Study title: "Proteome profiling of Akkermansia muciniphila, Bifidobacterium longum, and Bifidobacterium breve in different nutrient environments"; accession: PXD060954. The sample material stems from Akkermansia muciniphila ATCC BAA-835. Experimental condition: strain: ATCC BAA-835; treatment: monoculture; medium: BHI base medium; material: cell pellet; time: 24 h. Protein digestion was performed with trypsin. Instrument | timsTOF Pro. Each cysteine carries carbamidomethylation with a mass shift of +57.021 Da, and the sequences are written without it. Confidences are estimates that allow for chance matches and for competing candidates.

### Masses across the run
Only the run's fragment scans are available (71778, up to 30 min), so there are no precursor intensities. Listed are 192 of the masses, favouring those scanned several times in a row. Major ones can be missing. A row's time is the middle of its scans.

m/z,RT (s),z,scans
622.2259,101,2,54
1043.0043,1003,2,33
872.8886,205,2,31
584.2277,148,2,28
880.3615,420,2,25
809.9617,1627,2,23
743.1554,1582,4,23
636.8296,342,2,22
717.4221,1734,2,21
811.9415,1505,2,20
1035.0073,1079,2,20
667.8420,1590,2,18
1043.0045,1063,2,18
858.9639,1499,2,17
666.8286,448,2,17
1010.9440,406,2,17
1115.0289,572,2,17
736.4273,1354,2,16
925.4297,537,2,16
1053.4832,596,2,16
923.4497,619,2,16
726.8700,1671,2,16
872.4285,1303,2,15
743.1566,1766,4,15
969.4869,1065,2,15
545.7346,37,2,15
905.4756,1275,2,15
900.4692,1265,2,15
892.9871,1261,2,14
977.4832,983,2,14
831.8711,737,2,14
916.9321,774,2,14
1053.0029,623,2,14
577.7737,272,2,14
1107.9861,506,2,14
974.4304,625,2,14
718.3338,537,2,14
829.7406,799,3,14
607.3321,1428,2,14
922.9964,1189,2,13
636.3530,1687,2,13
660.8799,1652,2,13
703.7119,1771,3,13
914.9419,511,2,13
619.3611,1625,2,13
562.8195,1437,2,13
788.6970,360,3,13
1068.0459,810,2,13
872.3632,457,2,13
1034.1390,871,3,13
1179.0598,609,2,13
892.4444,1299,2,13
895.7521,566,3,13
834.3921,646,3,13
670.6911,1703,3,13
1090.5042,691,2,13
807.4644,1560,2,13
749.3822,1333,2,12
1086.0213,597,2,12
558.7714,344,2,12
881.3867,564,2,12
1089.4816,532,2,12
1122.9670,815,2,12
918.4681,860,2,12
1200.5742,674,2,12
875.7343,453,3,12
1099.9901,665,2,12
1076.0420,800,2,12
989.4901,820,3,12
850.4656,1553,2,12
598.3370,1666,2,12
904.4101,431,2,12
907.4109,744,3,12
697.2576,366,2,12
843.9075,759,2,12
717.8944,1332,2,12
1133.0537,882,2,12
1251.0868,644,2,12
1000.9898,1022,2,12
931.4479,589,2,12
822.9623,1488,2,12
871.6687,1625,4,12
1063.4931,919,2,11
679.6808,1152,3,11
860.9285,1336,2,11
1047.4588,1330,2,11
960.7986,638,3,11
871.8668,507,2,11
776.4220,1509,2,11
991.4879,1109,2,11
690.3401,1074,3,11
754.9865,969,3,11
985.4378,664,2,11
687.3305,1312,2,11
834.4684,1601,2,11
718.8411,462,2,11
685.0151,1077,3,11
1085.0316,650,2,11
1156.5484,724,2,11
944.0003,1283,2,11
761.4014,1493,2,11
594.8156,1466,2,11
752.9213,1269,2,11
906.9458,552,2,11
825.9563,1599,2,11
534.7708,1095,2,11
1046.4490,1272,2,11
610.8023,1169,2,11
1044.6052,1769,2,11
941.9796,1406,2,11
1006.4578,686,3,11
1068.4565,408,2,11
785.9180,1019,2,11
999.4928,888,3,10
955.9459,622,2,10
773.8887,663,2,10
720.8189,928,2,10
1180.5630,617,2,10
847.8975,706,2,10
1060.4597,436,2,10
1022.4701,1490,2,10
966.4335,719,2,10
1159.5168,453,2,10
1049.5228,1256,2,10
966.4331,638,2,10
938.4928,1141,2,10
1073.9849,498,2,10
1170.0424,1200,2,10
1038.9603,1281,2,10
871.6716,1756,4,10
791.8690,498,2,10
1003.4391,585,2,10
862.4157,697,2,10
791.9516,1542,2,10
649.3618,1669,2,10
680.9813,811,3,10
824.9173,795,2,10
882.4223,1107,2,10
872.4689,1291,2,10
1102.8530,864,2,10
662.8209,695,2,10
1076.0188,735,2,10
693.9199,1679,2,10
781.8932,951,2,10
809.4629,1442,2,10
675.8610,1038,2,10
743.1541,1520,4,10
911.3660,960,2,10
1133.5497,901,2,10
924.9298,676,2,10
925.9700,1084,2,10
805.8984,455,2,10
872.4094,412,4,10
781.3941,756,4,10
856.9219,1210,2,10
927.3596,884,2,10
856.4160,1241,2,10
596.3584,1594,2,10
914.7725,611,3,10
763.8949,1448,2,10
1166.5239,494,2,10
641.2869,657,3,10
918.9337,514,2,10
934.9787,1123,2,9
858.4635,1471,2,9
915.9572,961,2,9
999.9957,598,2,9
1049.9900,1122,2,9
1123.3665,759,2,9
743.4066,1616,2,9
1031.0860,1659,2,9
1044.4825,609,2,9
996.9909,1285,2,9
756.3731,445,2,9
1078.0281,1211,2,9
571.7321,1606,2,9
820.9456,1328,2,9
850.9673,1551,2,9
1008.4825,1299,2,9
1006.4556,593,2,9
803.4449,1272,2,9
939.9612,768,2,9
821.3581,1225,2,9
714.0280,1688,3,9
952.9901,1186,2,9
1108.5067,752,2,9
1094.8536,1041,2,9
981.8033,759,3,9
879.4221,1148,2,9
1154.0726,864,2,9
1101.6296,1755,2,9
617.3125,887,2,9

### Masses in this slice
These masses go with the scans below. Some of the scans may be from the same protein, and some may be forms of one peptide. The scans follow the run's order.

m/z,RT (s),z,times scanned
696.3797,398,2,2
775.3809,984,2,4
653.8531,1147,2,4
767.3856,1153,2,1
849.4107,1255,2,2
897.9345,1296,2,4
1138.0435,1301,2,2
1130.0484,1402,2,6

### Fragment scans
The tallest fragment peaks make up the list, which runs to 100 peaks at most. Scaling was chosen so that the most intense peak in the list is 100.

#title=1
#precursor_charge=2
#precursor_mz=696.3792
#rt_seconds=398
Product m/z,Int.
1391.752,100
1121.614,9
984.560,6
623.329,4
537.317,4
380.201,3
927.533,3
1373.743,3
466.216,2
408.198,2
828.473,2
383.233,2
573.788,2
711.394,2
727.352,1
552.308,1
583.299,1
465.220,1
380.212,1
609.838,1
What it could be:
1. GNVHGVYKPGHVK [99%]
From: Fructose-bisphosphate aldolase (Amuc_0721, B2UQ23)
Matched peaks: a4 (380.201), y3 (383.233), b4 (408.198), b5 (465.220), y5 (537.317), b11++ (573.788), b12++ (623.329), b7 (727.352), y7 (828.473), y8 (927.533), y9 (984.560), y10 (1121.614), p (1391.752)

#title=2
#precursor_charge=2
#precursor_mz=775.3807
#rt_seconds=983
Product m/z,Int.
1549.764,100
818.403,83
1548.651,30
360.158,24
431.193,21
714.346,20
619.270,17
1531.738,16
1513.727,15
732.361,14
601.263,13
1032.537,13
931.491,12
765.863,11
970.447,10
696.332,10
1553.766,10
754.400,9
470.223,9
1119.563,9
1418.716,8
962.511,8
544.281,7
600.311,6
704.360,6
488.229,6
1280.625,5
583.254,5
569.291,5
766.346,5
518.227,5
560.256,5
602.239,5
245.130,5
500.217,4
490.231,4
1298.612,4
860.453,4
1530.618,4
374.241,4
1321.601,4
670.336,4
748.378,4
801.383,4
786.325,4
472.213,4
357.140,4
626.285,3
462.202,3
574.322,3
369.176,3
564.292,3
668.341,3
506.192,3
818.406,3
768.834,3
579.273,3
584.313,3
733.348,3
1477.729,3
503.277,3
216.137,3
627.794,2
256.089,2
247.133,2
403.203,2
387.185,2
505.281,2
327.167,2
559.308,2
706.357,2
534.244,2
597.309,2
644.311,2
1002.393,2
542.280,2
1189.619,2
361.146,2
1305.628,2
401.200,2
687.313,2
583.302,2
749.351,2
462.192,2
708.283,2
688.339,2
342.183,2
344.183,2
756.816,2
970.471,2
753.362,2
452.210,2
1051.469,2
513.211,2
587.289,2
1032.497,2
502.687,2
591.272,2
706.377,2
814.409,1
What it could be:
1. MLDASTLPM[Oxidation]AENLK [95%]
From: Fructose-bisphosphate aldolase (Amuc_0721, B2UQ23)
Matched peaks: b2 (245.130), b3 (360.158), y3 (374.241), int LDAS (387.185), y7-NH3++ (401.200), a4 (403.203), b4 (431.193), a5 (490.231), b5-H2O (500.217), y4 (503.277), b5 (518.227), y5 (574.322), y11-NH3++ (587.289), b6-H2O (601.263), b6 (619.270), y12-H2O++ (644.311), a7 (704.360), b7-H2O (714.346), b7 (732.361), y7-NH3 (801.383), y7 (818.406), y8 (931.491), y9 (1032.537), y10 (1119.563), y12 (1305.628), y13 (1418.716), p (1549.764)

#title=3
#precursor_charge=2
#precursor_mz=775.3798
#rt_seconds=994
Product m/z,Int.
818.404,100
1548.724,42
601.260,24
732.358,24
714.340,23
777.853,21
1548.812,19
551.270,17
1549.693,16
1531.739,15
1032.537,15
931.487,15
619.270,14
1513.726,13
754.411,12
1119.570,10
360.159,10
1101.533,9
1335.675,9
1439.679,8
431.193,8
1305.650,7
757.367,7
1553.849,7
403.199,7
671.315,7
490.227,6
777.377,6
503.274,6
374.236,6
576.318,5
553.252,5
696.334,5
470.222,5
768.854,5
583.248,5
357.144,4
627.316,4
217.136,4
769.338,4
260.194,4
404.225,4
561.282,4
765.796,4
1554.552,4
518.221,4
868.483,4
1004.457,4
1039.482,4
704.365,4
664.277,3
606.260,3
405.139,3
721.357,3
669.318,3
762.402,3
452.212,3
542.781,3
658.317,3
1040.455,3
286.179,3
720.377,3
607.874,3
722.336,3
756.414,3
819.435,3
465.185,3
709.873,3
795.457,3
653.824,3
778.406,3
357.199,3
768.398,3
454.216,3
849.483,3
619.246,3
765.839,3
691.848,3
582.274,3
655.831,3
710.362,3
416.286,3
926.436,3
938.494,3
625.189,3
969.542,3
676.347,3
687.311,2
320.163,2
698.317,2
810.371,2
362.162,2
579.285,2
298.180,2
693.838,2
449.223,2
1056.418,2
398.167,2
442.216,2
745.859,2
The same precursor as scan 2 and at about the same time. Shared peaks include that scan's b7, y3, y4, y7, y8, y9, y10 and y12.
What it could be:
1. MLDASTLPM[Oxidation]AENLK [99%]
From: Fructose-bisphosphate aldolase (Amuc_0721, B2UQ23)
Matched peaks: a2 (217.136), y2 (260.194), b3 (360.159), y3 (374.236), a4 (403.199), b4 (431.193), y4 (503.274), b5 (518.221), b6-H2O (601.260), b6 (619.270), a7 (704.365), y13++ (709.873), b7-H2O (714.340), y6 (721.357), b7 (732.358), y7-CH4SO (754.411), y7 (818.404), y8 (931.487), y9 (1032.537), y10 (1119.570), y12 (1305.650)

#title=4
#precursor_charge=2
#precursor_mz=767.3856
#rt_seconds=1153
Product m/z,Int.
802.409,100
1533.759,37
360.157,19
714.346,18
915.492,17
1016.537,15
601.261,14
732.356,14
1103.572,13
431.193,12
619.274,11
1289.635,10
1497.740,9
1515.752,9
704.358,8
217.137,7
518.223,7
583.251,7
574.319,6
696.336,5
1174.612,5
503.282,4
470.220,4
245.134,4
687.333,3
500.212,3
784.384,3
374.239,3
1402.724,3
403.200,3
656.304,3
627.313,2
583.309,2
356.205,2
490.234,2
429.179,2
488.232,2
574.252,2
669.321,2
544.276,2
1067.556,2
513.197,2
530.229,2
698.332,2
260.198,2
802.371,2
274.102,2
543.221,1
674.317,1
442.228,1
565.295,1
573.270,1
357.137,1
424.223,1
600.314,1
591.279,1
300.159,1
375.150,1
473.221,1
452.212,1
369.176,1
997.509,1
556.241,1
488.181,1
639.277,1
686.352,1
Relative to scan 3, the neutral mass is about 15.99 Da lighter. Recurring here: scan 3's b3, b4, b5, b6, b7, y2, y3 and y4. Shifted by that mass: scan 3's y7 to 802.409, y8 to 915.492, y9 to 1016.537, y10 to 1103.572, y12 to 1289.635.
What it could be:
1. MLDASTLPMAENLK [99%]
From: Fructose-bisphosphate aldolase (Amuc_0721, B2UQ23)
Matched peaks: a2 (217.137), b2 (245.134), y2 (260.198), int DAS (274.102), b3 (360.157), y3 (374.239), int DAST (375.150), a4 (403.200), int PMAE (429.179), b4 (431.193), a5 (490.234), b5-H2O (500.212), y4 (503.282), b5 (518.223), int PMAEN (543.221), y5 (574.319), a6 (591.279), b6-H2O (601.261), b6 (619.274), int PMAENL (656.304), a7 (704.358), b7-H2O (714.346), b7 (732.356), y7 (802.409), y8 (915.492), y9 (1016.537), y10 (1103.572), y11 (1174.612), y12 (1289.635), y13 (1402.724), p (1533.759)

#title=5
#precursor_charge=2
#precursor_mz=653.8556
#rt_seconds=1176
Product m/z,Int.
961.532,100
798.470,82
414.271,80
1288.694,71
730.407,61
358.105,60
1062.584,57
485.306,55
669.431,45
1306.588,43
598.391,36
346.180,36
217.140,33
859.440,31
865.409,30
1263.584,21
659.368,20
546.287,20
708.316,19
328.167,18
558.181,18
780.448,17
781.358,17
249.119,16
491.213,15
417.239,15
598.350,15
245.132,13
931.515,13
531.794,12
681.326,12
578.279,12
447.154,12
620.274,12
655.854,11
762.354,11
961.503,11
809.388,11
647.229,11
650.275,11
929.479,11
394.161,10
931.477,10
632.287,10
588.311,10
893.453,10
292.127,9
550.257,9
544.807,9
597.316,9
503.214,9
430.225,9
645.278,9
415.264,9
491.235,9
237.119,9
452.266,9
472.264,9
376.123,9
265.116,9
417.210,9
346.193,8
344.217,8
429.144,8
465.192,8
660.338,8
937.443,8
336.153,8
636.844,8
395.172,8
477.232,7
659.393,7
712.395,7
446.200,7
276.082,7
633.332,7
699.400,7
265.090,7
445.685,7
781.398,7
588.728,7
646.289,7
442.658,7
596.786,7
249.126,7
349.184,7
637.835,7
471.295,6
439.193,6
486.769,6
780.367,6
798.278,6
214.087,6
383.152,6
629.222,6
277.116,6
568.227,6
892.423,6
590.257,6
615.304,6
What it could be:
1. LMTYEALAPLGK [99%]
From: Fructose-bisphosphate aldolase (Amuc_0721, B2UQ23)
Matched peaks: a2 (217.140), b2 (245.132), b3-H2O (328.167), b3 (346.180), int TYE (394.161), y4 (414.271), y9-H2O++ (472.264), int YEAL (477.232), y5 (485.306), b4-H2O (491.235), y10++ (531.794), y11-H2O++ (588.311), y11++ (597.316), y6 (598.391), b5-H2O (620.274), y7 (669.431), y8 (798.470), b8 (893.453), y9 (961.532), y10 (1062.584)

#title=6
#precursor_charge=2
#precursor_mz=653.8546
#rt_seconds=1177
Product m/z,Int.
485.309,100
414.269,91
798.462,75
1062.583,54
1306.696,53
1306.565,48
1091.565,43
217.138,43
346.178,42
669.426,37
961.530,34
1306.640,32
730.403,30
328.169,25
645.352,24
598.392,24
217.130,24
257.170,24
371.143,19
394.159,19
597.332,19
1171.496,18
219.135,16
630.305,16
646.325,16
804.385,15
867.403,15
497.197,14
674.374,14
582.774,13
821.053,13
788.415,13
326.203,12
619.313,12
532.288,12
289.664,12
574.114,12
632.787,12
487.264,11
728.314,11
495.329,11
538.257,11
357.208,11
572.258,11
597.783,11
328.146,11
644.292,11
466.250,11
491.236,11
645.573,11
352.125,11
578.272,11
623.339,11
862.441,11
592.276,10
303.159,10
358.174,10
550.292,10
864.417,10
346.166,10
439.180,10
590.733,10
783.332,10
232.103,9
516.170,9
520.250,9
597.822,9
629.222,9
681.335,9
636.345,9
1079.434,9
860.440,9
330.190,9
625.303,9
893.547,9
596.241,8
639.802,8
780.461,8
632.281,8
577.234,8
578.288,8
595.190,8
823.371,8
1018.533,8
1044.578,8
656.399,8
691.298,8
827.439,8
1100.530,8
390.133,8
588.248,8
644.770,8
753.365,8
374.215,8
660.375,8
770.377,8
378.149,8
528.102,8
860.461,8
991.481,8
Same precursor as scan 5 and at about the same time. Recurring here: scan 5's b3, y4, y5, y6, y7, y8, y9 and y10.
What it could be:
1. LMTYEALAPLGK [99%]
From: Fructose-bisphosphate aldolase (Amuc_0721, B2UQ23)
Matched peaks: a2 (217.138), b3-H2O (328.169), b3 (346.178), int TYE (394.159), y4 (414.269), y5 (485.309), b4-H2O (491.236), y6 (598.392), p-NH3++ (645.352), y7 (669.426), b6-H2O (691.298), y8-H2O (780.461), y8 (798.462), b7-H2O (804.385), y9 (961.530), y10-H2O (1044.578), y10 (1062.583), p (1306.696)

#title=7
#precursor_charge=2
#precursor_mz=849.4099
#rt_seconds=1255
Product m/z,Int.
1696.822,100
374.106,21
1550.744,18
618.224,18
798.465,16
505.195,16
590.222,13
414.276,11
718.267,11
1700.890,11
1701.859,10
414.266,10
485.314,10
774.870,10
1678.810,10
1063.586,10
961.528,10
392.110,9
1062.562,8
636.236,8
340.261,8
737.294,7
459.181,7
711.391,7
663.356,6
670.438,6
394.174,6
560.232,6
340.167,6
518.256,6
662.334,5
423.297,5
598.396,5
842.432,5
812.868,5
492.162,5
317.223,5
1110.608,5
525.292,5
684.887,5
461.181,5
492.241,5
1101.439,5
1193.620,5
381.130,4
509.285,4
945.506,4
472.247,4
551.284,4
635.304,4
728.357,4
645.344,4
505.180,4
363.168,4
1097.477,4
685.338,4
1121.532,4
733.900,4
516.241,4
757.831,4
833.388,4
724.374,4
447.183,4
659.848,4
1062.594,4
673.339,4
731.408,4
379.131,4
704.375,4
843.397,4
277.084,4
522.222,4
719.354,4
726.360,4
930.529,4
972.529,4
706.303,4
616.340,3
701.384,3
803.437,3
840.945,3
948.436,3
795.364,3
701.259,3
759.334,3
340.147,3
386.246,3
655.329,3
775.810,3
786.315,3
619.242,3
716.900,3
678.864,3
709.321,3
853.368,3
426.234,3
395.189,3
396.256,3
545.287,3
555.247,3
Compared with scan 5, this peptide measures about 391.11 Da heavier. The peaks in common include that scan's y4, y5, y6, y8, y9 and y10. Moved by the same mass: scan 5's b2 to 636.236 (b5 here), b3 to 737.294 (b6 here).
What it could be:
1. EDM[Oxidation]LMTYEALAPLGK [99%]
From: Fructose-bisphosphate aldolase (Amuc_0721, B2UQ23)
Matched peaks: y3 (317.223), b3-H2O (374.106), b3 (392.110), y4 (414.266), y5 (485.314), b4 (505.195), y6 (598.396), b5-H2O (618.224), b5 (636.236), y12-NH3++ (645.344), b6 (737.294), y8 (798.465), y9 (961.528), y10 (1062.594), y11 (1193.620), y14-H2O (1550.744)

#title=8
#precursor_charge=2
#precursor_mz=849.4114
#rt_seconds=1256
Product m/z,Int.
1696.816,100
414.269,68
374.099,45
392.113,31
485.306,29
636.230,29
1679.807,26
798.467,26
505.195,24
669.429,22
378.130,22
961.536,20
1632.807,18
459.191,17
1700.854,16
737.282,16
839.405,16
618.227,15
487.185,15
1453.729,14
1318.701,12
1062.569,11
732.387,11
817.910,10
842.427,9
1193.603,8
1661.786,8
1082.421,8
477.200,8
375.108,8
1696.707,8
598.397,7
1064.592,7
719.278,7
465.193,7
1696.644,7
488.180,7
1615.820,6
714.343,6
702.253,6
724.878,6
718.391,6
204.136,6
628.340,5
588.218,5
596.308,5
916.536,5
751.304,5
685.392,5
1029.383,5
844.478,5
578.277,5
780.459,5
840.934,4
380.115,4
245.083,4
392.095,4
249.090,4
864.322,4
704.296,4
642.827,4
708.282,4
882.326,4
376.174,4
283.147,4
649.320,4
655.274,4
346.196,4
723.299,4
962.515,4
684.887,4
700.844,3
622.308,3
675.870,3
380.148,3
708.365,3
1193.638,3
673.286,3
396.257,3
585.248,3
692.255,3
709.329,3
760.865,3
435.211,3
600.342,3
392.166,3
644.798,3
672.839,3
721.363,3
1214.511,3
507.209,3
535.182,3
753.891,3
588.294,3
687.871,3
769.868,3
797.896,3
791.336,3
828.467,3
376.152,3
The same precursor as scan 7 and at about the same time. Shared peaks include that scan's b5, b6, y4, y5, y6, y8, y9 and y11.
What it could be:
1. EDM[Oxidation]LMTYEALAPLGK [99%]
From: Fructose-bisphosphate aldolase (Amuc_0721, B2UQ23)
Matched peaks: y2 (204.136), b3-H2O (374.099), int DM[Oxidation]L (376.152), b3 (392.113), int M[Oxidation]LM (392.166), y4-H2O (396.257), y4 (414.269), int TYEA (465.193), a4 (477.200), y5 (485.306), b4-H2O (487.185), b4 (505.195), y6 (598.397), b5-H2O (618.227), b5 (636.230), y7 (669.429), b6-CH4SO (673.286), b6-H2O (719.278), b6 (737.282), y8-H2O (780.459), y8 (798.467), b7-H2O (882.326), y9 (961.536), b8 (1029.383), y10 (1062.569), b9-H2O (1082.421), y11 (1193.638), y13 (1453.729)

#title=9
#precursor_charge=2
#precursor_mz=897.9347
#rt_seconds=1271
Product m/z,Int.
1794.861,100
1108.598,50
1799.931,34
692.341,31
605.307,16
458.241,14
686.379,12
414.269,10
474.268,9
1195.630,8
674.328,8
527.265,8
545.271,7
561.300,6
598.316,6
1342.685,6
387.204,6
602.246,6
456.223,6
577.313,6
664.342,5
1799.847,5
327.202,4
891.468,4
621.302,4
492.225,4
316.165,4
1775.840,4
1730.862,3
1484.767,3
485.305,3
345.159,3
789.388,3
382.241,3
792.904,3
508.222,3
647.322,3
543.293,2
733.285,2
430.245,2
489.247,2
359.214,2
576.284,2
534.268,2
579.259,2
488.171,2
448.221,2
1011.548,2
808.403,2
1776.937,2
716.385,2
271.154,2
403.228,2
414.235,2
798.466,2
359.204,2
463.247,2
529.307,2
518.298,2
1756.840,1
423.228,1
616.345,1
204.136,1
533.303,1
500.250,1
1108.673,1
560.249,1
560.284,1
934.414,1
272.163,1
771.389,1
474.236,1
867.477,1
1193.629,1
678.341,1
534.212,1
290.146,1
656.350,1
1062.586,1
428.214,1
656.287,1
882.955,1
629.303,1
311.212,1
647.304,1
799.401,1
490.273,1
What it could be:
1. PEDM[Oxidation]LMTYEALAPLGK [45%]
2. something else [55%]
From: Fructose-bisphosphate aldolase (Amuc_0721, B2UQ23), if the peptide is right
Matched peaks: y2 (204.136), y4 (414.269), y5 (485.305), b5 (602.246), b6 (733.285), y8 (798.466), y10 (1062.586), y11 (1193.629), p (1794.861)

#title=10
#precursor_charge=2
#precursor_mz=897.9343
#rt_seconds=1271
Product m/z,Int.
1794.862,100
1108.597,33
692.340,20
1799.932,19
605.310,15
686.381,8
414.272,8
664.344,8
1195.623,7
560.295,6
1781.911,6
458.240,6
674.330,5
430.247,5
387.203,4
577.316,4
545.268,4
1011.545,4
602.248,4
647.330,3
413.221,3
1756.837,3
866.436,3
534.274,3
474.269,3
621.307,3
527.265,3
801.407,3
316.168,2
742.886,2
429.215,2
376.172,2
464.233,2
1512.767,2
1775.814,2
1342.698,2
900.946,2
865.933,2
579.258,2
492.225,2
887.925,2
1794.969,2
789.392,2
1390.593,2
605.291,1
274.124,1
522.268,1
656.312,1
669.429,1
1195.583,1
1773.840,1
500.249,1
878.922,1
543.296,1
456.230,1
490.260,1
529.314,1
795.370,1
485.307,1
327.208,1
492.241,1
Against scan 8, this peptide measures about 97.05 Da heavier. Shared peaks include that scan's y4, y5 and y7. Shifted by that mass: that scan's b4 to 602.248 (b5 here).
What it could be:
1. PEDM[Oxidation]LMTYEALAPLGK [60%]
2. PEDMLM[Oxidation]TYEALAPLGK [10%]
3. something else [30%]
Same sequence; the site is what is uncertain.
From: Fructose-bisphosphate aldolase (Amuc_0721, B2UQ23), if the peptide is right
Matched peaks for the leading candidate: y4 (414.272), y5 (485.307), b5 (602.248), y7 (669.429), p-CH4SO++ (865.933), p-CH4SO++ iso1 (866.436), p (1794.862)

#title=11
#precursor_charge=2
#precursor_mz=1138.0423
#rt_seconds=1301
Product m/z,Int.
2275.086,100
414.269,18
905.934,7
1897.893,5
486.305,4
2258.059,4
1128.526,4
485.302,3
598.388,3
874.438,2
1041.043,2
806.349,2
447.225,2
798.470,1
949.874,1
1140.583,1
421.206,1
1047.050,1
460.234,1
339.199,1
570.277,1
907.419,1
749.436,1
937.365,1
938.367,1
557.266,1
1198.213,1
Against scan 8, the neutral mass is about 577.26 Da heavier. The peaks in common include that scan's y4, y5, y6 and y8.
What it could be:
1. LYTSPEDM[Oxidation]LM[Oxidation]TYEALAPLGK [90%]
From: Fructose-bisphosphate aldolase (Amuc_0721, B2UQ23)
Matched peaks: int APLG (339.199), y4 (414.269), b4-H2O (447.225), y5 (485.302), y6 (598.388), y8 (798.470), b7 (806.349), y16++ (905.934), y17 (1897.893), p (2275.086)

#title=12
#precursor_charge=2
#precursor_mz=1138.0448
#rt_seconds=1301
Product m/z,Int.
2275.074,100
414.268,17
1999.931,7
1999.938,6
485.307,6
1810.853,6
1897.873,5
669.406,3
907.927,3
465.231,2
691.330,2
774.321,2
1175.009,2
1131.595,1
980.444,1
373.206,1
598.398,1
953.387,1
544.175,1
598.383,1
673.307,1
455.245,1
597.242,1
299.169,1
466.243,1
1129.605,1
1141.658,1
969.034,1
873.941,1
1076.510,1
The same precursor as scan 11 and at about the same time. Recurring here: that scan's y4, y5, y6 and y17.
What it could be:
1. LYTSPEDM[Oxidation]LM[Oxidation]TYEALAPLGK [90%]
From: Fructose-bisphosphate aldolase (Amuc_0721, B2UQ23)
Matched peaks: y4 (414.268), b4 (465.231), y5 (485.307), y6 (598.398), b6-H2O (673.307), b6 (691.330), b8 (953.387), y16 (1810.853), y17 (1897.873), p (2275.074)

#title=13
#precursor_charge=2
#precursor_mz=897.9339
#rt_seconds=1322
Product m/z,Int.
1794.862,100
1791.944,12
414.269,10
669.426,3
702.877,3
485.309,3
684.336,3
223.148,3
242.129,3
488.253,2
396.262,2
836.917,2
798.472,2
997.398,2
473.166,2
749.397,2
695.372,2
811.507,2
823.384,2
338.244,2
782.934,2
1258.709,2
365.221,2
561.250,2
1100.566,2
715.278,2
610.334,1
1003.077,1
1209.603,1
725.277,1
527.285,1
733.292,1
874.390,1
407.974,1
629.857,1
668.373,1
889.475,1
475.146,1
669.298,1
Against scan 8, the neutral mass is about 97.05 Da heavier. Recurring here: scan 8's y4, y5, y7 and y8. Moved by the same mass: scan 8's b5 to 733.292 (b6 here).
What it could be:
1. PEDMLM[Oxidation]TYEALAPLGK [90%]
From: Fructose-bisphosphate aldolase (Amuc_0721, B2UQ23)
Matched peaks: y4-H2O (396.262), y4 (414.269), b4 (473.166), y5 (485.309), y7 (669.426), b6-H2O (715.278), b6 (733.292), y8 (798.472), b8 (997.398), y11 (1209.603), p (1794.862)

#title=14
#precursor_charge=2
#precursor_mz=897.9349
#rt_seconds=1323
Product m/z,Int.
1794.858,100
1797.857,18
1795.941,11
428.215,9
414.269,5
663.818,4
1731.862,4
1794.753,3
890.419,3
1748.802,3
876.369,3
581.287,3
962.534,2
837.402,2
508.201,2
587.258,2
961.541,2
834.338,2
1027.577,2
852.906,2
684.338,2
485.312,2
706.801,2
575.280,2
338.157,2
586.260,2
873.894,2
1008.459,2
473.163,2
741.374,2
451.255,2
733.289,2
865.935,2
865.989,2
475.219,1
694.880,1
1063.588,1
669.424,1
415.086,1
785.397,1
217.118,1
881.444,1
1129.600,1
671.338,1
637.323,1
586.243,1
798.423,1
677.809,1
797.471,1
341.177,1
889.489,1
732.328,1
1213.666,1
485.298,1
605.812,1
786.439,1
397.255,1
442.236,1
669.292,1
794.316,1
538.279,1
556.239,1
Same precursor as scan 13 and at about the same time. Recurring here: that scan's b4, b6, y4, y5 and y7.
What it could be:
1. PEDMLM[Oxidation]TYEALAPLGK [85%]
2. something else [15%]
From: Fructose-bisphosphate aldolase (Amuc_0721, B2UQ23)
Matched peaks: y4 (414.269), b4 (473.163), y5 (485.312), b5 (586.260), b6-CH4SO (669.292), y7 (669.424), b6 (733.289), b7 (834.338), p-CH4SO++ (865.935), y9 (961.541), p (1794.858)

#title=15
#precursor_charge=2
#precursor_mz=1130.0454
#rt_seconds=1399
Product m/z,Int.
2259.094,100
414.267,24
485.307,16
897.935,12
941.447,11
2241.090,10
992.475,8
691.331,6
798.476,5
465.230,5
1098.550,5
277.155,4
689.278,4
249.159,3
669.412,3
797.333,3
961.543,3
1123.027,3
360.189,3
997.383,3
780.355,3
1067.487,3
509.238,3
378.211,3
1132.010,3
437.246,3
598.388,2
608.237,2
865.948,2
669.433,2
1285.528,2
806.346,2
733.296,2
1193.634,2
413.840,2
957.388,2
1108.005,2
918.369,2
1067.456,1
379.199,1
Against scan 11, the neutral mass is about 15.99 Da lighter. The peaks in common include scan 11's b7, y4, y5, y6 and y8. Shifted by that mass, divided by the ion's charge: that scan's y16++ to 897.935.
What it could be:
1. LYTSPEDM[Oxidation]LMTYEALAPLGK [85%]
2. LYTSPEDMLM[Oxidation]TYEALAPLGK [10%]
Same sequence; the site is what is uncertain.
From: Fructose-bisphosphate aldolase (Amuc_0721, B2UQ23)
Matched peaks for the leading candidate: a2 (249.159), b2 (277.155), b3-H2O (360.189), y4 (414.267), b4 (465.230), y5 (485.307), int LMTY (509.238), y6 (598.388), y7 (669.433), b6 (691.331), y8 (798.476), b7 (806.346), y16++ (897.935), y17++ (941.447), y9 (961.543), y11 (1193.634), p (2259.094)

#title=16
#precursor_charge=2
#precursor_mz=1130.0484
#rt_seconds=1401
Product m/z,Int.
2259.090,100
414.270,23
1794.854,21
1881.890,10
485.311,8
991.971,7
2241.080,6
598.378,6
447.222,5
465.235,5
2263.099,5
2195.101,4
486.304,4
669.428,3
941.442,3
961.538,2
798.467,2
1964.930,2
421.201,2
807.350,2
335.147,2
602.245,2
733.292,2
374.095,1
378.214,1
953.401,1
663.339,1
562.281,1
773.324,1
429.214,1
The same precursor as scan 15 and at about the same time. Shared peaks include scan 15's b4, y4, y5, y7, y8, y9 and y17++.
What it could be:
1. LYTSPEDM[Oxidation]LMTYEALAPLGK [85%]
2. LYTSPEDMLM[Oxidation]TYEALAPLGK [15%]
Same sequence; the site is what is uncertain.
From: Fructose-bisphosphate aldolase (Amuc_0721, B2UQ23)
Matched peaks for the leading candidate: y4 (414.270), b4-H2O (447.222), b4 (465.235), y5 (485.311), b5 (562.281), int PEDM[Oxidation]L (602.245), y7 (669.428), int PEDM[Oxidation]LM (733.292), y8 (798.467), y17++ (941.442), b8 (953.401), y9 (961.538), y18++ (991.971), y16 (1794.854), y17 (1881.890), y18-H2O (1964.930), p (2259.090)

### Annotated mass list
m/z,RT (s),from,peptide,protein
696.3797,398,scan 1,GNVHGVYKPGHVK,Fructose-bisphosphate aldolase (B2UQ23)
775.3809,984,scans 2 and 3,MLDASTLPM[Oxidation]AENLK,Fructose-bisphosphate aldolase (B2UQ23)
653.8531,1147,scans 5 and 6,LMTYEALAPLGK,Fructose-bisphosphate aldolase (B2UQ23)
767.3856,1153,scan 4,MLDASTLPMAENLK,Fructose-bisphosphate aldolase (B2UQ23)
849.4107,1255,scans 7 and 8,EDM[Oxidation]LMTYEALAPLGK,Fructose-bisphosphate aldolase (B2UQ23)
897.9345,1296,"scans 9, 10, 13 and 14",PEDMLM[Oxidation]TYEALAPLGK,Fructose-bisphosphate aldolase (B2UQ23)
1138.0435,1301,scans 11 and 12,LYTSPEDM[Oxidation]LM[Oxidation]TYEALAPLGK,Fructose-bisphosphate aldolase (B2UQ23)
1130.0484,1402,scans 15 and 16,LYTSPEDM[Oxidation]LMTYEALAPLGK (site uncertain),Fructose-bisphosphate aldolase (B2UQ23)

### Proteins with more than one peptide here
- Scans 1, 2, 3, 4, 5, 6, 7, 8, 11, 12, 13, 14, 15 and 16: 6 peptides of Fructose-bisphosphate aldolase (Amuc_0721, B2UQ23). These scans cover residues 129-142, 182-201 and 209-221 of its 343 residues. Scans 9 and 10 may belong here too.